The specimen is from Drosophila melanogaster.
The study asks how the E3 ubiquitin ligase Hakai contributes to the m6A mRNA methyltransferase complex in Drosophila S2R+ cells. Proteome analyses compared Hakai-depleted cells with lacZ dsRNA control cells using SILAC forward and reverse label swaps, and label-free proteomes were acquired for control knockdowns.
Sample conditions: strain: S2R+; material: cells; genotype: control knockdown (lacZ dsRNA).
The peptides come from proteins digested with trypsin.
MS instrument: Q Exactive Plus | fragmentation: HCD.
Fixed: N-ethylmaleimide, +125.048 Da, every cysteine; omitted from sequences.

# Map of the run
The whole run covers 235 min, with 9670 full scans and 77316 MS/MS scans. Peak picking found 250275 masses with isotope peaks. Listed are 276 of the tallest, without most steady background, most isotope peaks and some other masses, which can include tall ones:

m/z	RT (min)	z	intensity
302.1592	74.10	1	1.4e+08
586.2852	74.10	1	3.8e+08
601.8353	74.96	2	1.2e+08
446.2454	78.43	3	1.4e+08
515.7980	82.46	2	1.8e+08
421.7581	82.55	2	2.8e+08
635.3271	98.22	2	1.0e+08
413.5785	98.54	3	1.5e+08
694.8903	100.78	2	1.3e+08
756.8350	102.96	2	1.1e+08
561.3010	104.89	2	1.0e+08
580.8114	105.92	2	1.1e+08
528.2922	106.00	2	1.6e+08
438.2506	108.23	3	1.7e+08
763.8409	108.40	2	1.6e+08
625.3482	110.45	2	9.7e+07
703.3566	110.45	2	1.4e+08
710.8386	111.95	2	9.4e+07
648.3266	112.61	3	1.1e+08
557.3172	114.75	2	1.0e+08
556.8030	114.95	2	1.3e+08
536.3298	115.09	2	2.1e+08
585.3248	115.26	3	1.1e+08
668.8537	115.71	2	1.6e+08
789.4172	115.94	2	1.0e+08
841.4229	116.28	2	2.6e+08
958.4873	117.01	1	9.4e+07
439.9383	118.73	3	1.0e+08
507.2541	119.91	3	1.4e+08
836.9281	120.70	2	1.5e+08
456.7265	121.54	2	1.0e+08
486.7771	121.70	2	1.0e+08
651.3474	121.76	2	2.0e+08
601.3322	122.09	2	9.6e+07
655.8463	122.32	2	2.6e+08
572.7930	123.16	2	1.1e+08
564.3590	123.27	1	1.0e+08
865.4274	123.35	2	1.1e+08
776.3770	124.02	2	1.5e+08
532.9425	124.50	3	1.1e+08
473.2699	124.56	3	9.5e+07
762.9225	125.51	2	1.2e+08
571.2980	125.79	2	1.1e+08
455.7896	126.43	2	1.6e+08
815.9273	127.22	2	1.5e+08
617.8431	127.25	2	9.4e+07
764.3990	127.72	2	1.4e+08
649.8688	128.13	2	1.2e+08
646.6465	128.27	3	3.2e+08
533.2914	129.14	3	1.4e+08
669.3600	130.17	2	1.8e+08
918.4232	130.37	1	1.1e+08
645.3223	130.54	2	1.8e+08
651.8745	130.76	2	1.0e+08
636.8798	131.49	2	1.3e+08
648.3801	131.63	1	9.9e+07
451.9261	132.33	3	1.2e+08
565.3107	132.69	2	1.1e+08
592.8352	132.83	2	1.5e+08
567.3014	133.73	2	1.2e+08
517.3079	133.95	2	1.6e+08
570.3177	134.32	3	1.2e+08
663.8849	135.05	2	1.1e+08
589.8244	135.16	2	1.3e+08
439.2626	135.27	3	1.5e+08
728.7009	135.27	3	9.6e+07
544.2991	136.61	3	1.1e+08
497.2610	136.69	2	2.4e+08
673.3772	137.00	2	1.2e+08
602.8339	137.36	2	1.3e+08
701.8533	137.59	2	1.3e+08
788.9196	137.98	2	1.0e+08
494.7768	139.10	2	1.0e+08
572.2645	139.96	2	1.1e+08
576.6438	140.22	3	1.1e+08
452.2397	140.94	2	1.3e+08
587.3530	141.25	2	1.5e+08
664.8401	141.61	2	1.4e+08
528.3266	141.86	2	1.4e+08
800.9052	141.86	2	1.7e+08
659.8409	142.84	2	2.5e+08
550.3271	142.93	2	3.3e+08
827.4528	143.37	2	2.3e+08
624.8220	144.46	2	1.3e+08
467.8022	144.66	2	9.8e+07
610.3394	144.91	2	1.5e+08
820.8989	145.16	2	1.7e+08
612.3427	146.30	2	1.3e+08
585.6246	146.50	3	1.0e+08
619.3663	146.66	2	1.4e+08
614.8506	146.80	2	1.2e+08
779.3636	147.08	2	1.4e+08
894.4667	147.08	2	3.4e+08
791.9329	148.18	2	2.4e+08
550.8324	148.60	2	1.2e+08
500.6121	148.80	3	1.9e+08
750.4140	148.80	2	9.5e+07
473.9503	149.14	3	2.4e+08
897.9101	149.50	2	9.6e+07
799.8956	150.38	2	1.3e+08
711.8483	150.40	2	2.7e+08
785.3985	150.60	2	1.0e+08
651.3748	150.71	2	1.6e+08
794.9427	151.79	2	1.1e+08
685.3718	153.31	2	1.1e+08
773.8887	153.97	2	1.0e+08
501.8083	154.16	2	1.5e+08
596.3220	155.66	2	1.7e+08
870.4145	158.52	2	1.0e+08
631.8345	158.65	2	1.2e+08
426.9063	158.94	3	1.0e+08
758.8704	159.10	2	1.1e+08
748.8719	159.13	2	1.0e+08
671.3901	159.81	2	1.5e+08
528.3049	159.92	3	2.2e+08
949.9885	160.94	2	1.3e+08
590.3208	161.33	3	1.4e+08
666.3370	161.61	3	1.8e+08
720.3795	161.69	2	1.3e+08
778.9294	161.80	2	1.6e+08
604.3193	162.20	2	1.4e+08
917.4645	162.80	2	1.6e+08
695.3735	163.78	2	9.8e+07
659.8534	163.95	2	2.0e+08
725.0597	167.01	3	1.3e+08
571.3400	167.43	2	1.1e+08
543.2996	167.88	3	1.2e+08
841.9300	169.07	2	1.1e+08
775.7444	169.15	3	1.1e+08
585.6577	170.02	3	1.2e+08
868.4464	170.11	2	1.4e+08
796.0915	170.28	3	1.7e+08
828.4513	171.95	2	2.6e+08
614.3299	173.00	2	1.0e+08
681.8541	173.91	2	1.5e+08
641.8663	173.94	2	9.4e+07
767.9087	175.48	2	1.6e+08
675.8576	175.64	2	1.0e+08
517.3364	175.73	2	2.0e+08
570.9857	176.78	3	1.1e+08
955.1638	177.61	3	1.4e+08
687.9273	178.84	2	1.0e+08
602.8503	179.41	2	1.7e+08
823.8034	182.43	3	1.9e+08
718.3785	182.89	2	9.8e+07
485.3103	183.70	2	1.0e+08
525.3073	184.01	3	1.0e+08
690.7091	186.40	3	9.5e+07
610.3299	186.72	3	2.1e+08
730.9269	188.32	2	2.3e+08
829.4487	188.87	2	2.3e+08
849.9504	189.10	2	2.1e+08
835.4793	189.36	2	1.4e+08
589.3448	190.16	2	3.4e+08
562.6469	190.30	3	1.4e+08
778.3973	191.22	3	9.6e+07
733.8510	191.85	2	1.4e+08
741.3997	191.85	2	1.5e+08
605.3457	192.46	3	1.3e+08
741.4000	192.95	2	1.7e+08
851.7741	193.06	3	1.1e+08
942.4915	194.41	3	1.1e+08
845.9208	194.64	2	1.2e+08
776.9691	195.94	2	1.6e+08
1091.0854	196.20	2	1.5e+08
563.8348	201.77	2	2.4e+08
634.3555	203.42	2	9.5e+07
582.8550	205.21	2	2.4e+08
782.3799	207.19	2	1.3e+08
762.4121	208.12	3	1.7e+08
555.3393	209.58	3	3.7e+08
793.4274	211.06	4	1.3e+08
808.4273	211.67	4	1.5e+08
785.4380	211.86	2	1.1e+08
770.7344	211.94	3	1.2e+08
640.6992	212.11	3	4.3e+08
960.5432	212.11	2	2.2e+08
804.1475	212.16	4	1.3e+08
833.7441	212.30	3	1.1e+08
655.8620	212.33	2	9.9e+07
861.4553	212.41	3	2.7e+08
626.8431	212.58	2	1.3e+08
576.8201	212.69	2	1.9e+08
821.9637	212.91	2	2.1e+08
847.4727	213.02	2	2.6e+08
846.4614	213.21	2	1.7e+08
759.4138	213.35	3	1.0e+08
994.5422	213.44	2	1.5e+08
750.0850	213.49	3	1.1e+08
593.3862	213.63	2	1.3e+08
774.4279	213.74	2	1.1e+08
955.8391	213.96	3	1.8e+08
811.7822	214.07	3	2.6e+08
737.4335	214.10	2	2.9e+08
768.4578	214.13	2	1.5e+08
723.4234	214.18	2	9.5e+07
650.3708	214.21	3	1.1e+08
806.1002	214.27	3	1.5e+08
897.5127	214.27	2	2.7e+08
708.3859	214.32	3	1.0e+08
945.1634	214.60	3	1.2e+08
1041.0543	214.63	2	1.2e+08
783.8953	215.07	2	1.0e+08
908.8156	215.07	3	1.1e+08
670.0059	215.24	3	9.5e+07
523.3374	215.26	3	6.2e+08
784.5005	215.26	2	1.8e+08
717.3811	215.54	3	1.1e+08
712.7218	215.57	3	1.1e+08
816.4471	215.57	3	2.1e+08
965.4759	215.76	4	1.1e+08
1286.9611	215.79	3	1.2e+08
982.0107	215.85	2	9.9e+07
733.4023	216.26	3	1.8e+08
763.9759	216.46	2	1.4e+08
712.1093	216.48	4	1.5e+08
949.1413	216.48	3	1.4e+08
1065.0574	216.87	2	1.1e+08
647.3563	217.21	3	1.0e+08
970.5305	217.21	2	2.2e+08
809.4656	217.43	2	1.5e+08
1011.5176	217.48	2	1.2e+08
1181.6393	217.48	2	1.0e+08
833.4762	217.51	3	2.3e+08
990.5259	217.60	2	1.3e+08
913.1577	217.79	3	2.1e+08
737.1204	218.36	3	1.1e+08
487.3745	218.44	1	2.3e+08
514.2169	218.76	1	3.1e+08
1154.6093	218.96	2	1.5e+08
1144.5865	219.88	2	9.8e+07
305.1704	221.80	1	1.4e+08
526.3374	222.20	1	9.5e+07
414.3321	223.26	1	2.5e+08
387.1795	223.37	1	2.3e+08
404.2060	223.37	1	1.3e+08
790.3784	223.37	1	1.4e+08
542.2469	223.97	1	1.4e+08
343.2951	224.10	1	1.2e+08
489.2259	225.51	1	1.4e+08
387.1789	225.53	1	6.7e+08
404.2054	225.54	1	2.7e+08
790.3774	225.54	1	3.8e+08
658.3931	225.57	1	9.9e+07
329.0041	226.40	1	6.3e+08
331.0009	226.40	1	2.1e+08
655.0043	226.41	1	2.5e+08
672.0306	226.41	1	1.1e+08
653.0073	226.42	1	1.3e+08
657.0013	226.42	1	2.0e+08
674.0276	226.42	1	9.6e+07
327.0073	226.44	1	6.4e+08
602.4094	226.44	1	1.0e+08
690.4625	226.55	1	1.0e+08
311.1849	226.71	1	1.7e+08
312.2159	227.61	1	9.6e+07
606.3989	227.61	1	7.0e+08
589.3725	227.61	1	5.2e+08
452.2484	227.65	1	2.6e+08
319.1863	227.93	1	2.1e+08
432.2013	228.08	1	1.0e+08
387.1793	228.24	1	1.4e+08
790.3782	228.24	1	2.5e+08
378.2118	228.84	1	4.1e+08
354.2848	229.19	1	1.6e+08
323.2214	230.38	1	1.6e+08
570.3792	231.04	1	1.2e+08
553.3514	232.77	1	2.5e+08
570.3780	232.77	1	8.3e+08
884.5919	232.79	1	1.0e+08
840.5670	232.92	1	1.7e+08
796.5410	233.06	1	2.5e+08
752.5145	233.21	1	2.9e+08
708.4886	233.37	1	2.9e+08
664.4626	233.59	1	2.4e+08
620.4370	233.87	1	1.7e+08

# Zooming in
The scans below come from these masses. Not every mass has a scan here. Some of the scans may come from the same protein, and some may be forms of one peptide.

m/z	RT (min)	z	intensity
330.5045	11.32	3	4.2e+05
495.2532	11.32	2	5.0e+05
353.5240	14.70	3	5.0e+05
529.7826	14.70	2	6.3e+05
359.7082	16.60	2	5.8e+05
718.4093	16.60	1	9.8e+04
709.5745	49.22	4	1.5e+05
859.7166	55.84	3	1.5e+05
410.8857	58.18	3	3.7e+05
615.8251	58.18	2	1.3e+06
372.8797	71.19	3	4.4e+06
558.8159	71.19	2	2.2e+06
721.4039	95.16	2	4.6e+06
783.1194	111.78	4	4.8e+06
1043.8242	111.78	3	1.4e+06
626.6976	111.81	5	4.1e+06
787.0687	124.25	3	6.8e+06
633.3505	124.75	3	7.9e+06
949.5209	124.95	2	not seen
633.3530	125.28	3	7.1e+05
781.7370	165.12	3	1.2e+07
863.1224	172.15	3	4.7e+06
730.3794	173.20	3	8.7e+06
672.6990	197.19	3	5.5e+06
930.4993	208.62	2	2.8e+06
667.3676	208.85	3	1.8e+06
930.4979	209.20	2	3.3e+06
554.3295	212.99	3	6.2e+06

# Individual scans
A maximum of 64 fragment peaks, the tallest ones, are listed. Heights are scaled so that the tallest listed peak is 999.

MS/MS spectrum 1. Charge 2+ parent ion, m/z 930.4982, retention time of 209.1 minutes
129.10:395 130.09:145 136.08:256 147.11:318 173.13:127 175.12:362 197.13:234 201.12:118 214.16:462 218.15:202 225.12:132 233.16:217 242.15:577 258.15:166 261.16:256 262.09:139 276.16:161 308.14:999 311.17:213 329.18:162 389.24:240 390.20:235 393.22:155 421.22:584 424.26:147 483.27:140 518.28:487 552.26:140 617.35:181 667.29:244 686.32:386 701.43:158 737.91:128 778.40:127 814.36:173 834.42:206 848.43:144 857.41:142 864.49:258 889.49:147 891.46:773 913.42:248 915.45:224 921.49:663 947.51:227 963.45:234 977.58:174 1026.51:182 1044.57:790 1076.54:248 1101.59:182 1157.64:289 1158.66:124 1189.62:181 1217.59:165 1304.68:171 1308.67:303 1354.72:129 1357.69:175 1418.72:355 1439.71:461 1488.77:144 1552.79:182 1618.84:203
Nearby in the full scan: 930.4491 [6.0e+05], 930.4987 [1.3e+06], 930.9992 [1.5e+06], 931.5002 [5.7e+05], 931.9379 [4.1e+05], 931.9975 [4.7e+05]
Best hit: QLSINM[+15.9949]LGEQLVELEK (0.90)
Protein: Golgi microtubule-associated protein, isoform D (Gmap, A0A4D6K5M0)
Identified fragments: [(129.10, "y1-H2O"), (130.09, "y1-NH3"), (147.11, "y1"), (214.16, "a2"), (225.12, "b2-NH3"), (242.15, "b2"), (258.15, "y2-H2O"), (276.16, "y2"), (311.17, "b3-H2O"), (329.18, "b3"), (389.24, "y3"), (424.26, "b4-H2O"), (518.28, "y4"), (617.35, "y5"), (686.32, "b6-NH3"), (921.49, "prec-H2O^2"), (1157.64, "y10"), (1304.68, "y11"), (1354.72, "y12-CH4SO"), (1418.72, "y12"), (1618.84, "y14")]

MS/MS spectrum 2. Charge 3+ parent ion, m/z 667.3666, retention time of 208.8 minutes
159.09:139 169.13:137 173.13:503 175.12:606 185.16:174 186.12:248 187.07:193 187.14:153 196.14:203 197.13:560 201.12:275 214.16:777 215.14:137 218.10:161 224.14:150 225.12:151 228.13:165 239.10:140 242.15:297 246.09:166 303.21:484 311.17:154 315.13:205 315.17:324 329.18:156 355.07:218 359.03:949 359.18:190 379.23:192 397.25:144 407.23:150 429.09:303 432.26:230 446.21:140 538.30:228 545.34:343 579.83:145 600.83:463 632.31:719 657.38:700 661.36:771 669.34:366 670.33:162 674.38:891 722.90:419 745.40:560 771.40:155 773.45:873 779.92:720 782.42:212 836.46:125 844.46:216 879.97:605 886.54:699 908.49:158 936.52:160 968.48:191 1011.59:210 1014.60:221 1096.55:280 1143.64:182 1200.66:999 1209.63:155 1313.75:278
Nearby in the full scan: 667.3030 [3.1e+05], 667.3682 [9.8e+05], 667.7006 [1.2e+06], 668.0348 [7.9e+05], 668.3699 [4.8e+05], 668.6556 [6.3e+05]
Best hit: QLSINMLGEQLVELEKR (0.99)
Protein: Golgi microtubule-associated protein, isoform D (Gmap, A0A4D6K5M0)
Identified fragments: [(173.13, "internal-LS-CO"), (175.12, "y1"), (187.07, "internal-GE"), (201.12, "internal-LS"), (214.16, "a2"), (218.10, "internal-NM-CO"), (224.14, "b2-H2O"), (225.12, "b2-NH3"), (228.13, "internal-IN"), (242.15, "b2"), (246.09, "internal-NM"), (303.21, "y2"), (311.17, "b3-H2O"), (315.13, "internal-GEQ"), (315.17, "internal-SIN"), (329.18, "b3"), (359.18, "internal-INM"), (432.26, "y3"), (446.21, "internal-SINM"), (538.30, "b5-H2O"), (545.34, "y4"), (600.83, "y10^2"), (657.38, "y11^2"), (661.36, "prec-H2O^3"), (669.34, "b6-H2O"), (670.33, "b6-NH3"), (674.38, "y5"), (722.90, "y12^2"), (771.40, "y13-NH3^2"), (773.45, "y6"), (779.92, "y13^2"), (782.42, "b7-H2O"), (836.46, "y14^2"), (879.97, "y15^2"), (886.54, "y7"), (936.52, "y16^2"), (968.48, "b9-H2O"), (1014.60, "y8"), (1096.55, "b10-H2O"), (1143.64, "y9"), (1200.66, "y10"), (1209.63, "b11-H2O"), (1313.75, "y11")]

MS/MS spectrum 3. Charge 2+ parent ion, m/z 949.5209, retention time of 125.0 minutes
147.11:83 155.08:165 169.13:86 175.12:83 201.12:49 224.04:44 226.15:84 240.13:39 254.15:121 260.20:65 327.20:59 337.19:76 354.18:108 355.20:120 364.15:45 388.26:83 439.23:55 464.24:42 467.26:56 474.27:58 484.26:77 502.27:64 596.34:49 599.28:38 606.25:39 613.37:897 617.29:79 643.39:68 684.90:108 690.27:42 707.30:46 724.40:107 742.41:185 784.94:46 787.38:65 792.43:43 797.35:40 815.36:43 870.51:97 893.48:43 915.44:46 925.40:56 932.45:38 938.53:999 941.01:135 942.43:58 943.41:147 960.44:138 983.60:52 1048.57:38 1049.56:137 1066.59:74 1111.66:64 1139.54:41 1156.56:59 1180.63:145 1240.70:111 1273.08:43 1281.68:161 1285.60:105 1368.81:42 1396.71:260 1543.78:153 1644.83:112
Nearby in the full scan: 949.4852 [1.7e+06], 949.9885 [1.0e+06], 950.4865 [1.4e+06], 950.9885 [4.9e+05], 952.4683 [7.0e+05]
Best hit: LSEAEKEQLQVNLQLR (0.99)
Protein: Golgi microtubule-associated protein, isoform D (Gmap, A0A4D6K5M0)
Identified fragments: [(175.12, "y1"), (201.12, "b2"), (643.39, "y5"), (684.90, "y11^2"), (784.94, "y13^2"), (787.38, "b7"), (870.51, "y7"), (915.44, "b8"), (941.01, "prec-NH3^2"), (983.60, "y8"), (1111.66, "y9"), (1240.70, "y10"), (1368.81, "y11")]
Looks chimeric with: GPVTFDTNQPVEPQQLK (2+), giving y1 147.11, b2 155.08, b3 254.15, y2 260.20, b4 355.20, y3 388.26, b5 502.27, y5 613.37, b6 617.29, y6 742.41, y8 938.53, b9 960.44, y9 1066.59, b11 1156.56, y10 1180.63, y11 1281.68, b12 1285.60, y12 1396.71, y13 1543.78, y14 1644.83

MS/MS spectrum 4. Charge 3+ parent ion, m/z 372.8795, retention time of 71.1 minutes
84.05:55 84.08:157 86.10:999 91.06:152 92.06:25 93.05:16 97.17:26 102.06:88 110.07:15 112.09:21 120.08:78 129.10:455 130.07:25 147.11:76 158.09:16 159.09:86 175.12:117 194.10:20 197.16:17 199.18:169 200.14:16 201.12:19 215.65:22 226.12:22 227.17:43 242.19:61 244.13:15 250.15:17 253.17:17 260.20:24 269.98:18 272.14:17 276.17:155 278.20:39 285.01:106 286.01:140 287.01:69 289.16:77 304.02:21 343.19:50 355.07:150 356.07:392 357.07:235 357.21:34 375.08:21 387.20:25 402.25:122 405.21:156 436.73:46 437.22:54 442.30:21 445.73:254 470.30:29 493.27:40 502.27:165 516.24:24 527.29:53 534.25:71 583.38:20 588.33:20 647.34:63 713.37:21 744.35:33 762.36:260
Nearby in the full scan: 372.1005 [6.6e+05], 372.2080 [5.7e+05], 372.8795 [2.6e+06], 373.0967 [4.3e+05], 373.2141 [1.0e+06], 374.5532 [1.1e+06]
Best hit: LLKDLEETR (0.99)
Protein: Golgi microtubule-associated protein, isoform D (Gmap, A0A4D6K5M0)
Identified fragments: [(84.05, "imm E-H2O"), (84.08, "imm K-NH3"), (86.10, "imm L/I"), (102.06, "imm E"), (112.09, "imm R-NH3"), (158.09, "y1-NH3"), (175.12, "y1"), (194.10, "y3-H2O^2"), (199.18, "a2"), (227.17, "b2"), (242.19, "internal-LK"), (244.13, "internal-KD"), (276.17, "y2"), (357.21, "internal-LKD"), (387.20, "y3-H2O"), (405.21, "y3"), (436.73, "y7-H2O^2"), (437.22, "y7-NH3^2"), (442.30, "a4"), (445.73, "y7^2"), (470.30, "b4"), (493.27, "y8-H2O^2"), (502.27, "y8^2"), (516.24, "y4-H2O"), (534.25, "y4"), (583.38, "b5"), (647.34, "y5"), (744.35, "y6-H2O"), (762.36, "y6")]

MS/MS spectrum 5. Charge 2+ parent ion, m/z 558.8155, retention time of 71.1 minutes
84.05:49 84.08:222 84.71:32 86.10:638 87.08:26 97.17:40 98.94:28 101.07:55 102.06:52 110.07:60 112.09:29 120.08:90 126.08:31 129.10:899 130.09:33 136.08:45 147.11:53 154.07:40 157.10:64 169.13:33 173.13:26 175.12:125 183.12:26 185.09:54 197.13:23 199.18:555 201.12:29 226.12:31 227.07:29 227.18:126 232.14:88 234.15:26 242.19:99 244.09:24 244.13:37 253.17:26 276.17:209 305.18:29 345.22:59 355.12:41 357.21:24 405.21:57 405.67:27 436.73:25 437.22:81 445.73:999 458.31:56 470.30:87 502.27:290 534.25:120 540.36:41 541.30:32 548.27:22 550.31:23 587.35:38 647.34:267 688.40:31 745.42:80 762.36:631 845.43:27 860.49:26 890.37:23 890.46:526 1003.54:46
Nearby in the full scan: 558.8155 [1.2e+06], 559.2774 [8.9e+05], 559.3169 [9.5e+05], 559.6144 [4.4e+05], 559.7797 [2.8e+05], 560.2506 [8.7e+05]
The same neutral mass as scan 4, at another charge and at about the same time. Recurring here: that scan's y1, y2, y3, y4, y5, y6, y7^2 and y8^2.
Best hit: LLKDLEETR (0.99)
Protein: Golgi microtubule-associated protein, isoform D (Gmap, A0A4D6K5M0)
Identified fragments: [(84.05, "imm E-H2O"), (84.08, "imm K-NH3"), (86.10, "imm L/I"), (102.06, "imm E"), (112.09, "imm R-NH3"), (175.12, "y1"), (199.18, "a2"), (227.18, "b2"), (242.19, "internal-LK"), (244.13, "internal-KD"), (276.17, "y2"), (357.21, "internal-LKD"), (405.21, "y3"), (436.73, "y7-H2O^2"), (437.22, "y7-NH3^2"), (445.73, "y7^2"), (470.30, "b4"), (502.27, "y8^2"), (534.25, "y4"), (647.34, "y5"), (762.36, "y6"), (890.46, "y7"), (1003.54, "y8")]
Looks chimeric with: EDQGTEILGR (2+), giving y2 232.14, y3 345.22, y4 458.31, y5 587.35, y6 688.40, y7 745.42

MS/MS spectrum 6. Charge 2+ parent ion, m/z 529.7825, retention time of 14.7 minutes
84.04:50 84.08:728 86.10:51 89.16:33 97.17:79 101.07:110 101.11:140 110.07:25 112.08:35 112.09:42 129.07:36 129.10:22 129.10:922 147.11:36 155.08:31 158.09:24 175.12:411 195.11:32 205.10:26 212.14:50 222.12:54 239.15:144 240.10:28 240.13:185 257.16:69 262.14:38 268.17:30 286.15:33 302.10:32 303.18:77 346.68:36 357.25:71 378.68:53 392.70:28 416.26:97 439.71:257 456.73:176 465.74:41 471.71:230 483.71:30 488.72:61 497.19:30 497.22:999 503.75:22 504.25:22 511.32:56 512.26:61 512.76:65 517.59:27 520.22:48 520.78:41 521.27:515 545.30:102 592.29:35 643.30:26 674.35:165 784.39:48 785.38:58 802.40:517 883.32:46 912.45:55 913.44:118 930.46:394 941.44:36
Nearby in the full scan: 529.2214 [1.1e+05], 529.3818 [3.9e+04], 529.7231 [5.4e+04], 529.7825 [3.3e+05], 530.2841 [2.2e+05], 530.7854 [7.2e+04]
Best hit: KQQEELQR (0.99)
Protein: Golgi microtubule-associated protein, isoform D (Gmap, A0A4D6K5M0)
Identified fragments: [(84.04, "imm E-H2O"), (84.08, "imm K-NH3"), (86.10, "imm L/I"), (101.07, "imm Q"), (101.11, "a1"), (112.09, "imm R-NH3"), (158.09, "y1-NH3"), (175.12, "y1"), (239.15, "b2-H2O"), (240.13, "b2-NH3"), (257.16, "b2"), (286.15, "y2-NH3"), (303.18, "y2"), (392.70, "y6-H2O^2"), (416.26, "y3"), (456.73, "y7-H2O^2"), (465.74, "y7^2"), (520.78, "prec-H2O^2"), (521.27, "prec-NH3^2"), (545.30, "y4"), (643.30, "b5"), (674.35, "y5"), (784.39, "y6-H2O"), (785.38, "y6-NH3"), (802.40, "y6"), (912.45, "y7-H2O"), (913.44, "y7-NH3"), (930.46, "y7")]

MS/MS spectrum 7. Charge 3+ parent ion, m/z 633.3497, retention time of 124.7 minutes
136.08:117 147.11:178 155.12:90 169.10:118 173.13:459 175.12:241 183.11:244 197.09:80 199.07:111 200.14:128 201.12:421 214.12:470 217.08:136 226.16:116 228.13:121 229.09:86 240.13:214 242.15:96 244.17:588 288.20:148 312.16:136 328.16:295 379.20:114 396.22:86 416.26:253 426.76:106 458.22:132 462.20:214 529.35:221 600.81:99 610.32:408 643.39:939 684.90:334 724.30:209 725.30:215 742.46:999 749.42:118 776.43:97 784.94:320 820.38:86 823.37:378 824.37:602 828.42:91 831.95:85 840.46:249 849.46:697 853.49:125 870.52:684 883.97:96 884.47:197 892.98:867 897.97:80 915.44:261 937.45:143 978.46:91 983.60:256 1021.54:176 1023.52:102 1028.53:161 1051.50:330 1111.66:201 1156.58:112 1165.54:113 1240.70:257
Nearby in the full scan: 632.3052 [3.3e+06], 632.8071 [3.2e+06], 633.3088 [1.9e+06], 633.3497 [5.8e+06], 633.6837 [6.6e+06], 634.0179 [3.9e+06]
The same neutral mass as scan 3, at another charge and at about the same time. Recurring here: scan 3's y1, y5, y7, y8, y9, y10, y11^2 and y13^2.
Best hit: LSEAEKEQLQVNLQLR (0.99)
Protein: Golgi microtubule-associated protein, isoform D (Gmap, A0A4D6K5M0)
Identified fragments: [(173.13, "a2"), (175.12, "y1"), (183.11, "b2-H2O"), (199.07, "internal-SE-H2O"), (200.14, "internal-QV-CO"), (201.12, "b2"), (217.08, "internal-SE"), (228.13, "internal-QV"), (242.15, "internal-QL"), (288.20, "y2"), (312.16, "b3-H2O"), (416.26, "y3"), (458.22, "b8^2"), (529.35, "y4"), (643.39, "y5"), (684.90, "y11^2"), (742.46, "y6"), (749.42, "y12^2"), (776.43, "y13-NH3^2"), (784.94, "y13^2"), (840.46, "y14-H2O^2"), (849.46, "y14^2"), (853.49, "y7-NH3"), (870.52, "y7"), (883.97, "y15-H2O^2"), (884.47, "y15-NH3^2"), (892.98, "y15^2"), (915.44, "b8"), (983.60, "y8"), (1028.53, "b9"), (1111.66, "y9"), (1156.58, "b10"), (1240.70, "y10")]
Looks chimeric with: VNNIVFDSCK (2+), giving y1 147.11, b2 214.12, b3 328.16, y3 462.20, y5 724.30, y6 823.37

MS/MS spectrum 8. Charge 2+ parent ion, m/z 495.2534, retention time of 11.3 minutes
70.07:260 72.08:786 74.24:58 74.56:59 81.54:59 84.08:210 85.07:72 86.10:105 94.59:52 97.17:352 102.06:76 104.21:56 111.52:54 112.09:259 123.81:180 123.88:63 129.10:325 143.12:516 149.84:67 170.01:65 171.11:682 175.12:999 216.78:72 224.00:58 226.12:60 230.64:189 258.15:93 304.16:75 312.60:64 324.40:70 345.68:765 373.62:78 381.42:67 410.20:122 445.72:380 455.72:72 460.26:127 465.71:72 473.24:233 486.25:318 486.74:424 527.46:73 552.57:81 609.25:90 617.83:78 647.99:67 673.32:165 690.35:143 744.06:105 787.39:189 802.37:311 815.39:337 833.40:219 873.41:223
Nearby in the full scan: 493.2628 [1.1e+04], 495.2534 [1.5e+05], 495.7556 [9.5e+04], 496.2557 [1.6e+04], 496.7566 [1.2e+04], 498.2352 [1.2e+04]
Best hit: VAETERER (0.90)
Protein: Golgi microtubule-associated protein, isoform D (Gmap, A0A4D6K5M0)
Identified fragments: [(72.08, "imm V"), (102.06, "imm E"), (112.09, "imm R-NH3"), (143.12, "a2"), (171.11, "b2"), (175.12, "y1"), (304.16, "y2"), (345.68, "y5^2"), (410.20, "y6^2"), (445.72, "y7^2"), (460.26, "y3"), (486.25, "prec-H2O^2"), (486.74, "prec-NH3^2"), (673.32, "y5-NH3"), (690.35, "y5"), (787.39, "a7"), (802.37, "y6-NH3"), (815.39, "b7"), (873.41, "y7-NH3")]

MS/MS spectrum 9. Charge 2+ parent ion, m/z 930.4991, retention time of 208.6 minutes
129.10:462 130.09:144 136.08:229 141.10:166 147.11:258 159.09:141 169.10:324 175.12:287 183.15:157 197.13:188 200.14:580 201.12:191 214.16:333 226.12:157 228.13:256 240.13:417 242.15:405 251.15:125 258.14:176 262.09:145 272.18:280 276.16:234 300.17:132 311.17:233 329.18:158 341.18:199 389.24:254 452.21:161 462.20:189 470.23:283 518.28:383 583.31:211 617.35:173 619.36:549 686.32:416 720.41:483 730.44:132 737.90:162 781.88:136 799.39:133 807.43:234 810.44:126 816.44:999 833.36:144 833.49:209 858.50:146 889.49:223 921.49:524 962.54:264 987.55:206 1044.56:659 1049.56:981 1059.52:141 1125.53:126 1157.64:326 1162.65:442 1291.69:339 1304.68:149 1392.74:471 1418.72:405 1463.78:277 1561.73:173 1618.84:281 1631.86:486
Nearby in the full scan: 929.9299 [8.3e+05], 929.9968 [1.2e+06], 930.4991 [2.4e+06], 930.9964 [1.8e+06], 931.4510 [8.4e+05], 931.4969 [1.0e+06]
The same precursor as scan 1 and at about the same time. Recurring here: scan 1's y2, y3, y4, y5, y10, y11, y12 and y14.
Best hit: QLSINM[+15.9949]LGEQLVELEK (0.90)
Protein: Golgi microtubule-associated protein, isoform D (Gmap, A0A4D6K5M0)
Identified fragments: [(129.10, "y1-H2O"), (130.09, "y1-NH3"), (147.11, "y1"), (214.16, "a2"), (242.15, "b2"), (258.14, "y2-H2O"), (276.16, "y2"), (311.17, "b3-H2O"), (329.18, "b3"), (389.24, "y3"), (462.20, "internal-SINM[+15.9949]"), (518.28, "y4"), (617.35, "y5"), (686.32, "b6-NH3"), (730.44, "y6"), (816.44, "b7"), (858.50, "y7"), (921.49, "prec-H2O^2"), (987.55, "y8"), (1044.56, "y9"), (1157.64, "y10"), (1304.68, "y11"), (1418.72, "y12"), (1618.84, "y14")]
Looks chimeric with: NLPAATEISEITPIFSR (2+), giving y1 175.12, b2 228.13, y5 619.36, y6 720.41, b8 810.44, y7 833.49, y8 962.54, y9 1049.56, y10 1162.65, y11 1291.69, y12 1392.74, y13 1463.78, y15 1631.86

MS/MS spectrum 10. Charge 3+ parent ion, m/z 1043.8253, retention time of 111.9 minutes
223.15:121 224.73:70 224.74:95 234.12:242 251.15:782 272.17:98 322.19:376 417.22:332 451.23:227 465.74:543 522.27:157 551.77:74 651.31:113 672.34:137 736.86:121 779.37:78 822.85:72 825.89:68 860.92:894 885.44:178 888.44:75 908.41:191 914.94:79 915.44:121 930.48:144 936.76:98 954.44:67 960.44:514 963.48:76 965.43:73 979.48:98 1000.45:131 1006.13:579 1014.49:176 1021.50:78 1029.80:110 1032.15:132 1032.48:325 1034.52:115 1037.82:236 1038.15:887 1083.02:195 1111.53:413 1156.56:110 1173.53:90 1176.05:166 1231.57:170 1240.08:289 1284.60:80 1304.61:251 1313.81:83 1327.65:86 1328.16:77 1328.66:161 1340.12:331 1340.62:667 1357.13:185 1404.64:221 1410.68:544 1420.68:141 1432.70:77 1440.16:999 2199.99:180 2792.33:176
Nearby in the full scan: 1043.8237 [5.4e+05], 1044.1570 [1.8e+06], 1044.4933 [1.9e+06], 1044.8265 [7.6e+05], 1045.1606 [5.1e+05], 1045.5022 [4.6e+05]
Best hit: LHAEAEQEGHAQNLEEQLGDLREDNQR (0.99)
Protein: Golgi microtubule-associated protein, isoform D (Gmap, A0A4D6K5M0)
Identified fragments: [(223.15, "a2"), (251.15, "b2"), (322.19, "b3"), (417.22, "y3"), (451.23, "b4"), (465.74, "y7^2"), (522.27, "b5"), (551.77, "y9^2"), (651.31, "b6"), (672.34, "y11^2"), (736.86, "y12^2"), (779.37, "b7"), (908.41, "b8"), (914.94, "y15^2"), (915.44, "y15^2+i"), (930.48, "y7"), (936.76, "y24^3"), (960.44, "y25^3"), (965.43, "b9"), (1006.13, "y26^3"), (1037.82, "prec-H2O^3"), (1038.15, "prec-NH3^3"), (1083.02, "y18^2"), (1111.53, "y19^2"), (1173.53, "b11"), (1176.05, "y20^2"), (1231.57, "y21-NH3^2"), (1240.08, "y21^2"), (1304.61, "y22^2"), (1340.12, "y23^2"), (1340.62, "y23^2+i"), (1357.13, "b24^2"), (1404.64, "y24^2"), (1440.16, "y25^2"), (2199.99, "b20")]

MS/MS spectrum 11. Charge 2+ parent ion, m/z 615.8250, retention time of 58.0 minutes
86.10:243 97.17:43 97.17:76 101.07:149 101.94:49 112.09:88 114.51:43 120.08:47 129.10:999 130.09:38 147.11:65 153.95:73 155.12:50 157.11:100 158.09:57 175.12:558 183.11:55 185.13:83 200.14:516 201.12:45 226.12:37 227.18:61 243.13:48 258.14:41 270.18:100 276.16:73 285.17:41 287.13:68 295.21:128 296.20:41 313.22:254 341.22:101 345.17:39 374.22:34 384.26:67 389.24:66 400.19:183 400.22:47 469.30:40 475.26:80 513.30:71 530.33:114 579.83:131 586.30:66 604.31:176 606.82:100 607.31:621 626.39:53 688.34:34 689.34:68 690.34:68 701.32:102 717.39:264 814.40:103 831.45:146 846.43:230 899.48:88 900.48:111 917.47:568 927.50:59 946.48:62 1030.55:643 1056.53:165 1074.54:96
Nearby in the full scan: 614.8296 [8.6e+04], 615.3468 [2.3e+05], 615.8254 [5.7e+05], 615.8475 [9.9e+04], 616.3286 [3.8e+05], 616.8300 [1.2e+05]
Best hit: RQDTAELIER (0.99)
Protein: Golgi microtubule-associated protein, isoform D (Gmap, A0A4D6K5M0)
Identified fragments: [(86.10, "imm L/I"), (101.07, "imm Q"), (112.09, "imm R-NH3"), (157.11, "y1-H2O"), (158.09, "y1-NH3"), (175.12, "y1"), (285.17, "b2"), (287.13, "y2-NH3"), (400.19, "b3"), (400.22, "y3-NH3"), (513.30, "y4-NH3"), (530.33, "y4"), (606.82, "prec-H2O^2"), (607.31, "prec-NH3^2"), (701.32, "b6"), (814.40, "b7"), (831.45, "y7"), (927.50, "b8"), (946.48, "y8"), (1056.53, "b9"), (1074.54, "y9")]

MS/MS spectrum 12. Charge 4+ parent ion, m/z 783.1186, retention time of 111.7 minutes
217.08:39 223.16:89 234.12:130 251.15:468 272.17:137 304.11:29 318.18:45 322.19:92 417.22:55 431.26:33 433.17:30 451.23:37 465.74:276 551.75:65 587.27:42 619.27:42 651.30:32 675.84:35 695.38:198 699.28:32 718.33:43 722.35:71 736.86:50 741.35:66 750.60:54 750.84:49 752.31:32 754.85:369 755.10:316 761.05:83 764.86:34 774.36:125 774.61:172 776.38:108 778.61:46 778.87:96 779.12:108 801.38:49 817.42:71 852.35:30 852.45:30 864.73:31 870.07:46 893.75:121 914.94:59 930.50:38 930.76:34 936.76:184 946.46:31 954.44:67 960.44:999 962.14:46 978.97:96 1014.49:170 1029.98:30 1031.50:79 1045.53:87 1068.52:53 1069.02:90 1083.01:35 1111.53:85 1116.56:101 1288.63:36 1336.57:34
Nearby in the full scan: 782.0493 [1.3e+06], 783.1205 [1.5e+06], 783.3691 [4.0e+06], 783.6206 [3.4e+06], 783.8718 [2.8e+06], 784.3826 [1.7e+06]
The same neutral mass as scan 10, in a different charge state and at about the same time. Shared peaks include that scan's y3, y7^2, y12^2, y15^2, y18^2, y19^2, y24^3 and y25^3.
Best hit: LHAEAEQEGHAQNLEEQLGDLREDNQR (0.99)
Protein: Golgi microtubule-associated protein, isoform D (Gmap, A0A4D6K5M0)
Identified fragments: [(223.16, "a2"), (251.15, "b2"), (322.19, "b3"), (417.22, "y3"), (451.23, "b4"), (465.74, "y7^2"), (551.75, "b10^2"), (587.27, "b11^2"), (651.30, "b6"), (722.35, "y18^3"), (736.86, "y12^2"), (741.35, "y19^3"), (754.85, "y26^4"), (755.10, "y26^4+i"), (764.86, "b14^2"), (778.61, "prec-H2O^4"), (778.87, "prec-NH3^4"), (779.12, "prec-NH3^4+i"), (801.38, "y13^2"), (870.07, "y22^3"), (893.75, "y23^3"), (914.94, "y15^2"), (936.76, "y24^3"), (960.44, "y25^3"), (978.97, "y16^2"), (1083.01, "y18^2"), (1111.53, "y19^2")]

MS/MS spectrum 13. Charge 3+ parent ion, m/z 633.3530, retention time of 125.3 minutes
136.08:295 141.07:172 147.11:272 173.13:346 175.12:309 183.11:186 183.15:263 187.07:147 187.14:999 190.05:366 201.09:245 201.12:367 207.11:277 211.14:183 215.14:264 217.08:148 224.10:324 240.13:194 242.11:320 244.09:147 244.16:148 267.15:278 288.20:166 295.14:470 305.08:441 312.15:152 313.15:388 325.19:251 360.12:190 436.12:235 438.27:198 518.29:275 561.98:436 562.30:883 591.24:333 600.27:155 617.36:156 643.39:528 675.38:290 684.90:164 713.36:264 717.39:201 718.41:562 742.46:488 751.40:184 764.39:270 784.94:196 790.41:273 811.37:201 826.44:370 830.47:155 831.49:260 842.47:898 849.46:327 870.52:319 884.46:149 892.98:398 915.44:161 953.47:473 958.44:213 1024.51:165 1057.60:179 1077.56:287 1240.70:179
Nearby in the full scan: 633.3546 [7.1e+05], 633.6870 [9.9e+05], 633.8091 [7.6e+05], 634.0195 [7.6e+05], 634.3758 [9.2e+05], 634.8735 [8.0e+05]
The same precursor as scan 7. The peaks in common include scan 7's y5, y6, y7, y10, y11^2, y13^2, y14^2 and y15^2.
Best hit: LSEAEKEQLQVNLQLR (0.90)
Protein: Golgi microtubule-associated protein, isoform D (Gmap, A0A4D6K5M0)
Identified fragments: [(173.13, "a2"), (175.12, "y1"), (183.11, "b2-H2O"), (201.12, "b2"), (288.20, "y2"), (312.15, "b3-H2O"), (643.39, "y5"), (684.90, "y11^2"), (742.46, "y6"), (784.94, "y13^2"), (849.46, "y14^2"), (870.52, "y7"), (884.46, "y15-NH3^2"), (892.98, "y15^2"), (915.44, "b8"), (1240.70, "y10")]

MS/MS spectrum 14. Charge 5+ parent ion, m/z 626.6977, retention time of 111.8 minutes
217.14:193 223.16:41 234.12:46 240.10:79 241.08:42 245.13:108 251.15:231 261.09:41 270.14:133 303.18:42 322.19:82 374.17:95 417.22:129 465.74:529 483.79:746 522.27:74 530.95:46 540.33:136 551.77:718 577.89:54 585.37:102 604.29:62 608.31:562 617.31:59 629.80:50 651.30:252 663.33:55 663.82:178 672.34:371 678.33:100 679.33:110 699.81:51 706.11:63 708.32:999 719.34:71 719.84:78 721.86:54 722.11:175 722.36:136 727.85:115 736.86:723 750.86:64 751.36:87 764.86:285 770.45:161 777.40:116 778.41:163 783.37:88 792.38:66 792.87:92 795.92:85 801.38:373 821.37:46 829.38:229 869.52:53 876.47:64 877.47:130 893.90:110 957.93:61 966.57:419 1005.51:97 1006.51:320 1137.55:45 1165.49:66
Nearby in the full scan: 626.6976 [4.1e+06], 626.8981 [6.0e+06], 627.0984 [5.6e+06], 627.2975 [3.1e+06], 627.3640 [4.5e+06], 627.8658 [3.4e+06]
The same neutral mass as scan 10, in a different charge state and at about the same time. The peaks in common include that scan's b2, b3, b5, y3, y7^2, y9^2, y11^2 and y12^2.
Best hit: LHAEAEQEGHAQNLEEQLGDLREDNQR (0.99)
Protein: Golgi microtubule-associated protein, isoform D (Gmap, A0A4D6K5M0)
Identified fragments: [(223.16, "a2"), (251.15, "b2"), (303.18, "y2"), (322.19, "b3"), (417.22, "y3"), (465.74, "y7^2"), (522.27, "b5"), (551.77, "y9^2"), (608.31, "y10^2"), (663.33, "y11-H2O^2"), (663.82, "y11-NH3^2"), (672.34, "y11^2"), (699.81, "b13-NH3^2"), (708.32, "b13^2"), (727.85, "y12-H2O^2"), (736.86, "y12^2"), (764.86, "b14^2"), (792.38, "y13-H2O^2"), (792.87, "y13-NH3^2"), (801.38, "y13^2"), (829.38, "b15^2"), (893.90, "b16^2"), (957.93, "b17^2")]
Looks chimeric with: SSLPVGQPVLTR (2+), giving y5 585.37, y7 770.45, y8 869.52, y9 966.57

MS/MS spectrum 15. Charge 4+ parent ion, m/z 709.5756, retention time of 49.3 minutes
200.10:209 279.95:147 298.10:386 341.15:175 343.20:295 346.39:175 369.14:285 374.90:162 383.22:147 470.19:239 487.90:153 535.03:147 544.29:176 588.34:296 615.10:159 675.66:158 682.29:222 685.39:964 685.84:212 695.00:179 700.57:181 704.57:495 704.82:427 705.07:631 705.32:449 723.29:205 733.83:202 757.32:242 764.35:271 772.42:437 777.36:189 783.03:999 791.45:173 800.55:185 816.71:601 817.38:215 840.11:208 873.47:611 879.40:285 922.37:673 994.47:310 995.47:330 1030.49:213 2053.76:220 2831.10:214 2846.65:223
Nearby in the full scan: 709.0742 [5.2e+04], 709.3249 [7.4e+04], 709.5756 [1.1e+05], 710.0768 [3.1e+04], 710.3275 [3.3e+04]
Best hit: QADATGSGSASGSDRDPDADVTSPPSKEK via the M+2 peak (0.90)
Protein: Golgi microtubule-associated protein, isoform D (Gmap, A0A4D6K5M0)
Identified fragments: [(200.10, "b2"), (298.10, "b3-NH3"), (343.20, "y6^2"), (369.14, "b4-NH3"), (470.19, "b5-NH3"), (544.29, "y10^2"), (588.34, "y5"), (685.39, "y6"), (704.57, "prec-H2O^4"), (704.82, "prec-NH3^4"), (705.07, "prec-NH3^4+i"), (705.32, "prec-NH3^4+2i"), (757.32, "b9-H2O"), (772.42, "y7"), (783.03, "y24^3"), (816.71, "y25^3"), (873.47, "y8"), (922.37, "b20-H2O^2"), (994.47, "y19^2")]

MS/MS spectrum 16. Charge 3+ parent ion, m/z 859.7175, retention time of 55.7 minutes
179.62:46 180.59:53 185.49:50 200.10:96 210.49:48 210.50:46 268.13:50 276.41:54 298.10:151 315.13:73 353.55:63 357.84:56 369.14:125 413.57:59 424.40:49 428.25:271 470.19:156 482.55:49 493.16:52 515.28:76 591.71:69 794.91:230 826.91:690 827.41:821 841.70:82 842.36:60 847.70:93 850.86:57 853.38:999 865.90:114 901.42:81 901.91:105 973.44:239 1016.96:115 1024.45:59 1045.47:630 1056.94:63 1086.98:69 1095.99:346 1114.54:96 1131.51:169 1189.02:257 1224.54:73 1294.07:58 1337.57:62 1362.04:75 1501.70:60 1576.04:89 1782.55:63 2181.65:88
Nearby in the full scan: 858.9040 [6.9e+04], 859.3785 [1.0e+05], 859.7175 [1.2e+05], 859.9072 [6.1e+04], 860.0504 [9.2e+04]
Best hit: QADATGSGSASGSDRDPDADVTSPPSK via the M+1 peak (0.90)
Protein: Golgi microtubule-associated protein, isoform D (Gmap, A0A4D6K5M0)
Identified fragments: [(200.10, "b2"), (298.10, "b3-NH3"), (315.13, "b3"), (369.14, "b4-NH3"), (428.25, "y4"), (470.19, "b5-NH3"), (515.28, "y5"), (853.38, "prec-H2O^3"), (865.90, "y17^2"), (901.42, "y18^2"), (901.91, "y18^2+i"), (973.44, "y20^2"), (1016.96, "y21^2"), (1045.47, "y22^2"), (1095.99, "y23^2"), (1131.51, "y24^2"), (1189.02, "y25^2"), (1224.54, "y26^2")]

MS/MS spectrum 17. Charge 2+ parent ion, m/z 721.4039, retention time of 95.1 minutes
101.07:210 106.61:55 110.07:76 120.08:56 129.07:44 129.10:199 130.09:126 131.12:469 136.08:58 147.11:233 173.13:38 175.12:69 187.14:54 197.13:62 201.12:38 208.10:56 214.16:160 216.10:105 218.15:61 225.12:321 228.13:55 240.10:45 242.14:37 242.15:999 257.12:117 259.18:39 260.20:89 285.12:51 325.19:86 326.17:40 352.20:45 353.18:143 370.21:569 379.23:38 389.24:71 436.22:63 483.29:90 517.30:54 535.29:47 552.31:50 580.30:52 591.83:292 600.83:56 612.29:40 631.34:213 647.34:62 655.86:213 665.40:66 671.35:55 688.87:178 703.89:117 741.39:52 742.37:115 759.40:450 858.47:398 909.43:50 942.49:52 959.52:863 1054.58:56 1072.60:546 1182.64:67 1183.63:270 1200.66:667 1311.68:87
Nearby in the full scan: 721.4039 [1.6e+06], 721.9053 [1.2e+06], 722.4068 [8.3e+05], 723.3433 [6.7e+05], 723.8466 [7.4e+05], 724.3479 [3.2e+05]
Best hit: LQQLTVQNQELK (0.99)
Protein: Golgi microtubule-associated protein, isoform D (Gmap, A0A4D6K5M0)
Identified fragments: [(101.07, "imm Q"), (129.10, "y1-H2O"), (130.09, "y1-NH3"), (147.11, "y1"), (173.13, "internal-TV-CO"), (201.12, "internal-TV"), (214.16, "a2"), (225.12, "b2-NH3"), (228.13, "internal-VQ"), (242.15, "b2"), (257.12, "internal-QQ"), (260.20, "y2"), (352.20, "b3-H2O"), (353.18, "b3-NH3"), (370.21, "b3"), (389.24, "y3"), (483.29, "b4"), (517.30, "y4"), (591.83, "y10-H2O^2"), (600.83, "y10^2"), (631.34, "y5"), (655.86, "y11-H2O^2"), (665.40, "b6-H2O"), (741.39, "y6-H2O"), (742.37, "y6-NH3"), (759.40, "y6"), (858.47, "y7"), (942.49, "y8-NH3"), (959.52, "y8"), (1054.58, "y9-H2O"), (1072.60, "y9"), (1183.63, "y10-NH3"), (1200.66, "y10"), (1311.68, "y11-NH3")]

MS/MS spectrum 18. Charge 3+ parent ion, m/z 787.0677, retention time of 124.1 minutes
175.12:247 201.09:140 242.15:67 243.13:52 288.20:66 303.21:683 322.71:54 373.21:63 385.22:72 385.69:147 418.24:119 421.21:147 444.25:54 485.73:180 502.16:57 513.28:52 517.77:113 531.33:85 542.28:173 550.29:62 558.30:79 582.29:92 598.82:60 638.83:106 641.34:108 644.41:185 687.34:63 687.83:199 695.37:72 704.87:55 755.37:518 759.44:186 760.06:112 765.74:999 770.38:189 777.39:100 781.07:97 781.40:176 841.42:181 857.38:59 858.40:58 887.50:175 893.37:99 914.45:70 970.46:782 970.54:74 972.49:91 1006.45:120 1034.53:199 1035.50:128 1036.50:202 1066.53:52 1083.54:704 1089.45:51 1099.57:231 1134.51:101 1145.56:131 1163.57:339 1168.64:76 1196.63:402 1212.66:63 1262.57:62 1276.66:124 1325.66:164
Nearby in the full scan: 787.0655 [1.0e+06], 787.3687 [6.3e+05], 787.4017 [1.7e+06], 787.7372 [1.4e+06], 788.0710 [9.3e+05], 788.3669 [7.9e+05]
Best hit: RVEQQEAELIEM[+15.9949]QDLLDKR (0.99)
Protein: Golgi microtubule-associated protein, isoform D (Gmap, A0A4D6K5M0)
Identified fragments: [(175.12, "y1"), (201.09, "internal-EA"), (243.13, "internal-EL"), (303.21, "y2"), (322.71, "y5^2"), (385.22, "b3"), (385.69, "b6^2"), (418.24, "y3"), (421.21, "b7^2"), (444.25, "y7^2"), (485.73, "b8^2"), (513.28, "b4"), (517.77, "y8^2"), (531.33, "y4"), (542.28, "b9^2"), (550.29, "y9-CH4SO^2"), (582.29, "y9^2"), (598.82, "b10^2"), (638.83, "y10^2"), (641.34, "b5"), (644.41, "y5"), (695.37, "y11^2"), (759.44, "y6"), (765.74, "prec-CH4SO^3"), (770.38, "b6"), (781.07, "prec-H2O^3"), (781.40, "prec-H2O^3+i"), (841.42, "b7"), (858.40, "b14^2"), (887.50, "y7"), (970.46, "b8"), (970.54, "y8-CH4SO"), (1034.53, "y8"), (1083.54, "b9"), (1099.57, "y9-CH4SO"), (1145.56, "y9-H2O"), (1163.57, "y9"), (1196.63, "b10"), (1212.66, "y10-CH4SO"), (1276.66, "y10"), (1325.66, "b11")]

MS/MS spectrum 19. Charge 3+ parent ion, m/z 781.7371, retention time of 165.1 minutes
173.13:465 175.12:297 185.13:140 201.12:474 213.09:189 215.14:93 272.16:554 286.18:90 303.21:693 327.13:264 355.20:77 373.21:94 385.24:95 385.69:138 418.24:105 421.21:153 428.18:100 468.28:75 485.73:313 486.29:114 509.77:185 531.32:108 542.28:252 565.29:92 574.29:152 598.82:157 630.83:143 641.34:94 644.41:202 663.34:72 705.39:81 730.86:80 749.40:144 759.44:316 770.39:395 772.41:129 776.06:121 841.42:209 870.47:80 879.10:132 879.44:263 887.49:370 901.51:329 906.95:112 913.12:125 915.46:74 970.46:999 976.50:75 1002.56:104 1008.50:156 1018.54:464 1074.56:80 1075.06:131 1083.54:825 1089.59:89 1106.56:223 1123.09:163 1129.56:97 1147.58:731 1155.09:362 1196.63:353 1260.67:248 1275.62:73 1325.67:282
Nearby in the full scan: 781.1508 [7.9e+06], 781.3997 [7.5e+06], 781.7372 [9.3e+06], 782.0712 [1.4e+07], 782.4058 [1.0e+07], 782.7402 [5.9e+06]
Relative to scan 18, this peptide measures about 15.99 Da lighter. Recurring here: scan 18's b11, y1, y2, y3, y4, y5, y6 and y7. Shifted by that mass, divided by the ion's charge: that scan's y8 to 1018.54, y8^2 to 509.77, y9 to 1147.58, y9^2 to 574.29, y10 to 1260.67.
Best hit: RVEQQEAELIEMQDLLDKR (0.99)
Protein: Golgi microtubule-associated protein, isoform D (Gmap, A0A4D6K5M0)
Identified fragments: [(175.12, "y1"), (303.21, "y2"), (385.69, "b6^2"), (418.24, "y3"), (421.21, "b7^2"), (485.73, "b8^2"), (509.77, "y8^2"), (531.32, "y4"), (542.28, "b9^2"), (565.29, "y9-H2O^2"), (574.29, "y9^2"), (598.82, "b10^2"), (630.83, "y10^2"), (641.34, "b5"), (644.41, "y5"), (663.34, "b11^2"), (759.44, "y6"), (770.39, "b6"), (776.06, "prec-NH3^3"), (841.42, "b7"), (870.47, "y7-NH3"), (887.49, "y7"), (906.95, "b15^2"), (970.46, "b8"), (1018.54, "y8"), (1083.54, "b9"), (1129.56, "y9-H2O"), (1147.58, "y9"), (1196.63, "b10"), (1260.67, "y10"), (1325.67, "b11")]

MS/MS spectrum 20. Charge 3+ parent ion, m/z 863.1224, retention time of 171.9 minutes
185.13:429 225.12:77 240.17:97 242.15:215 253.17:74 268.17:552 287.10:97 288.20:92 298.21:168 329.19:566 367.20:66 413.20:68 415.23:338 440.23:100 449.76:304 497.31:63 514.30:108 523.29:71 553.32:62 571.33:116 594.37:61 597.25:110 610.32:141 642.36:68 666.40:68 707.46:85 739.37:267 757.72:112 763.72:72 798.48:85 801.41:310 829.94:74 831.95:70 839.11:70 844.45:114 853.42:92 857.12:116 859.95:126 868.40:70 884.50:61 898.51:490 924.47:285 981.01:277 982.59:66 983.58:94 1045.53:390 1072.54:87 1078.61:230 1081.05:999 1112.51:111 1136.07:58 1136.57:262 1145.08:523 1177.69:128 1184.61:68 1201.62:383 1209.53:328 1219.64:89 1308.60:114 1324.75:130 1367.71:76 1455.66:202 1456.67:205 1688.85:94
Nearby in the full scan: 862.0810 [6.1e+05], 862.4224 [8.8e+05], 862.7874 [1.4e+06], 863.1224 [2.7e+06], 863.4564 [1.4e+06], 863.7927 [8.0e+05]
Best hit: ALLQAEIEDRLDSSFPQQKLER via the M+1 peak (0.90)
Protein: Golgi microtubule-associated protein, isoform D (Gmap, A0A4D6K5M0)
Identified fragments: [(185.13, "b2"), (242.15, "internal-LQ"), (298.21, "b3"), (449.76, "y7^2"), (497.31, "b5"), (523.29, "y8^2"), (610.32, "y10^2"), (763.72, "y19^3"), (801.41, "y20^3"), (839.11, "y21^3"), (857.12, "prec-NH3^3"), (859.95, "y14^2"), (898.51, "y7"), (924.47, "y15^2"), (981.01, "y16^2"), (1045.53, "y17^2"), (1072.54, "y18-NH3^2"), (1081.05, "y18^2"), (1136.07, "y19-H2O^2"), (1136.57, "y19-NH3^2"), (1145.08, "y19^2"), (1201.62, "y20^2"), (1219.64, "y10"), (1367.71, "b12"), (1688.85, "b15")]

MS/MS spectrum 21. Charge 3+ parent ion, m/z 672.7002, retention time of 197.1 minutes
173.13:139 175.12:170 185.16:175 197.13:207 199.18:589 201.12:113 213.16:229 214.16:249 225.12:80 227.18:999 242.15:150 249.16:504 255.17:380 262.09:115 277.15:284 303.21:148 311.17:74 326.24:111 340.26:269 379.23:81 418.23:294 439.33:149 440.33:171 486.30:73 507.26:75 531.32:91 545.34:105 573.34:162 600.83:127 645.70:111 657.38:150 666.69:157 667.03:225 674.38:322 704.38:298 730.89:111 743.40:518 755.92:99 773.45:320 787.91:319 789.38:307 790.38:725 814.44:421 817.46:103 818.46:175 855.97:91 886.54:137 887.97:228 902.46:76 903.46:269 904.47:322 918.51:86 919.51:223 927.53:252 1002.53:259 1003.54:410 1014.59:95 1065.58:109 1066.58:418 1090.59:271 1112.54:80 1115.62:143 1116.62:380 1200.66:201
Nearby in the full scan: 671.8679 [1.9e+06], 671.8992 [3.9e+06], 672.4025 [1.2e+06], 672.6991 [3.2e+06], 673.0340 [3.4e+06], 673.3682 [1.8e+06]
Against scan 2, this peptide measures about 16.00 Da heavier. Shared peaks include scan 2's y4, y5, y6, y7, y8, y10, y10^2 and y11^2. Shifted by that mass, divided by the ion's charge: that scan's y12^2 to 730.89, y13^2 to 787.91, y15^2 to 887.97.
Best hit: QLSINM[+15.9949]LGEQLVELEKR (0.99)
Protein: Golgi microtubule-associated protein, isoform D (Gmap, A0A4D6K5M0)
Identified fragments: [(175.12, "y1"), (214.16, "a2"), (225.12, "b2-NH3"), (242.15, "b2"), (303.21, "y2"), (311.17, "b3-H2O"), (545.34, "y4"), (600.83, "y10^2"), (657.38, "y11^2"), (666.69, "prec-H2O^3"), (667.03, "prec-NH3^3"), (674.38, "y5"), (730.89, "y12^2"), (755.92, "y13-CH4SO^2"), (773.45, "y6"), (787.91, "y13^2"), (855.97, "y15-CH4SO^2"), (886.54, "y7"), (887.97, "y15^2"), (1014.59, "y8"), (1112.54, "b10-H2O"), (1200.66, "y10")]

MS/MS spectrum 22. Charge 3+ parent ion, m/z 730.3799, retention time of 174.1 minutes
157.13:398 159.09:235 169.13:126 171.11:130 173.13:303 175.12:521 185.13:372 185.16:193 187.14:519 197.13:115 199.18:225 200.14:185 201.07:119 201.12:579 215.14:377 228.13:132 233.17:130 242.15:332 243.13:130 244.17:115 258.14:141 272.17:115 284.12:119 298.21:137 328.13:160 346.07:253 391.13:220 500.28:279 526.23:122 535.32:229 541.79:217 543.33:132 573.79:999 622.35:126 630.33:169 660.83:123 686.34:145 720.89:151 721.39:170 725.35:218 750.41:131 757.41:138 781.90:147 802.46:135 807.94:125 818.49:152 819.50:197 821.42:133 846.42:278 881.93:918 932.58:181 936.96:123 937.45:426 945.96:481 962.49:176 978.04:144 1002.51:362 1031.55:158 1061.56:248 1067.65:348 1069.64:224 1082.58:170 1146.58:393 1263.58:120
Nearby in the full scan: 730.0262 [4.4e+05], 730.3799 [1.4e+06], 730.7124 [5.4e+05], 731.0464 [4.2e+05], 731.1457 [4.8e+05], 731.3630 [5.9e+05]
Best hit: ALLQAEIEDRLDSSFPQQK via the M+1 peak (0.99)
Protein: Golgi microtubule-associated protein, isoform D (Gmap, A0A4D6K5M0)
Identified fragments: [(157.13, "a2"), (185.13, "b2"), (258.14, "y2-NH3"), (298.21, "b3"), (500.28, "y4"), (660.83, "y11^2"), (725.35, "y12^2"), (781.90, "y13^2"), (821.42, "y7"), (846.42, "y14^2"), (881.93, "y15^2"), (936.96, "y16-H2O^2"), (937.45, "y16-NH3^2"), (945.96, "y16^2"), (1002.51, "y17^2")]

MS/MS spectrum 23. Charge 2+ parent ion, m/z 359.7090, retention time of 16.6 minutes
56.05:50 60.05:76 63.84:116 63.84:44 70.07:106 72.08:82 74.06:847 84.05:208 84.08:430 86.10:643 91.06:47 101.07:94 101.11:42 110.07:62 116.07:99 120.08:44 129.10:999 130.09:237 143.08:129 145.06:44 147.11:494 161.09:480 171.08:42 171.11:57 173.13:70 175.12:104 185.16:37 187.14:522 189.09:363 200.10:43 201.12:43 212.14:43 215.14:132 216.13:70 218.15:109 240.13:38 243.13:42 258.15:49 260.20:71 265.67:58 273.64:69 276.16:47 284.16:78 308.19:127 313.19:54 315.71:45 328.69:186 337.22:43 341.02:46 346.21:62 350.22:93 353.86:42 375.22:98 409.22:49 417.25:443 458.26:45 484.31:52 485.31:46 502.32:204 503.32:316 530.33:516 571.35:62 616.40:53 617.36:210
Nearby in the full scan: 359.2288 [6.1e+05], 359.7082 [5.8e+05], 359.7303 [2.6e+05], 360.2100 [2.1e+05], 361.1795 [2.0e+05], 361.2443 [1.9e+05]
Best hit: TSIAQAK (0.99)
Protein: Golgi microtubule-associated protein, isoform D (Gmap, A0A4D6K5M0)
Identified fragments: [(60.05, "imm S"), (74.06, "a1"), (84.05, "imm Q-NH3"), (84.08, "imm K-NH3"), (86.10, "imm L/I"), (101.07, "imm Q"), (101.11, "imm K"), (129.10, "y1-H2O"), (130.09, "y1-NH3"), (147.11, "y1"), (161.09, "a2"), (171.08, "b2-H2O"), (189.09, "b2"), (200.10, "internal-AQ"), (201.12, "y2-NH3"), (218.15, "y2"), (265.67, "y5^2"), (284.16, "b3-H2O"), (313.19, "internal-IAQ"), (346.21, "y3"), (417.25, "y4"), (530.33, "y5"), (617.36, "y6")]

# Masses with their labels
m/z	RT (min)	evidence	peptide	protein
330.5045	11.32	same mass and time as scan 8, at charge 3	VAETERER	Gmap
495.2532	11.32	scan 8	VAETERER	Gmap
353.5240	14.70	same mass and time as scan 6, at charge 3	KQQEELQR	Gmap
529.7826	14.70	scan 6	KQQEELQR	Gmap
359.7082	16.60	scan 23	TSIAQAK	Gmap
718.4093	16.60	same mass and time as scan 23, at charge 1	TSIAQAK	Gmap
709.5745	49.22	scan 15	QADATGSGSASGSDRDPDADVTSPPSKEK via the M+2 peak	Gmap
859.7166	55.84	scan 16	QADATGSGSASGSDRDPDADVTSPPSK via the M+1 peak	Gmap
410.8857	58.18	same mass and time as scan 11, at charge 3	RQDTAELIER	Gmap
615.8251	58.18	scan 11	RQDTAELIER	Gmap
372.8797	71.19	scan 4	LLKDLEETR	Gmap
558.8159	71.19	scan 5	LLKDLEETR	Gmap
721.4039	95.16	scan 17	LQQLTVQNQELK	Gmap
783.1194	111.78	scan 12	LHAEAEQEGHAQNLEEQLGDLREDNQR	Gmap
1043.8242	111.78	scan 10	LHAEAEQEGHAQNLEEQLGDLREDNQR	Gmap
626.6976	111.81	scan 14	LHAEAEQEGHAQNLEEQLGDLREDNQR	Gmap
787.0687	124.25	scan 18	RVEQQEAELIEM[+15.9949]QDLLDKR	Gmap
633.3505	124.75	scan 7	LSEAEKEQLQVNLQLR	Gmap
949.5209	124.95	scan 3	LSEAEKEQLQVNLQLR	Gmap
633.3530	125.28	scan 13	LSEAEKEQLQVNLQLR	Gmap
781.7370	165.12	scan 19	RVEQQEAELIEMQDLLDKR	Gmap
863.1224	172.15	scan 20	ALLQAEIEDRLDSSFPQQKLER via the M+1 peak	Gmap
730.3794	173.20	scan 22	ALLQAEIEDRLDSSFPQQK via the M+1 peak	Gmap
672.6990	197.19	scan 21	QLSINM[+15.9949]LGEQLVELEKR	Gmap
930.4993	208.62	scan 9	QLSINM[+15.9949]LGEQLVELEK	Gmap
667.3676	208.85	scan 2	QLSINMLGEQLVELEKR	Gmap
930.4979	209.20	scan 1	QLSINM[+15.9949]LGEQLVELEK	Gmap
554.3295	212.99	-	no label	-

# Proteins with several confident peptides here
- Scans 1, 2, 3, 4, 5, 6, 7, 8, 9, 10, 11, 12, 13, 14, 15, 16, 17, 18, 19, 20, 21, 22 and 23: 15 peptides of Golgi microtubule-associated protein, isoform D (Gmap, A0A4D6K5M0). These scans cover residues 242-278, 281-297, 327-355, 385-401, 404-458, 465-471 and 503-524 of its 1401 residues.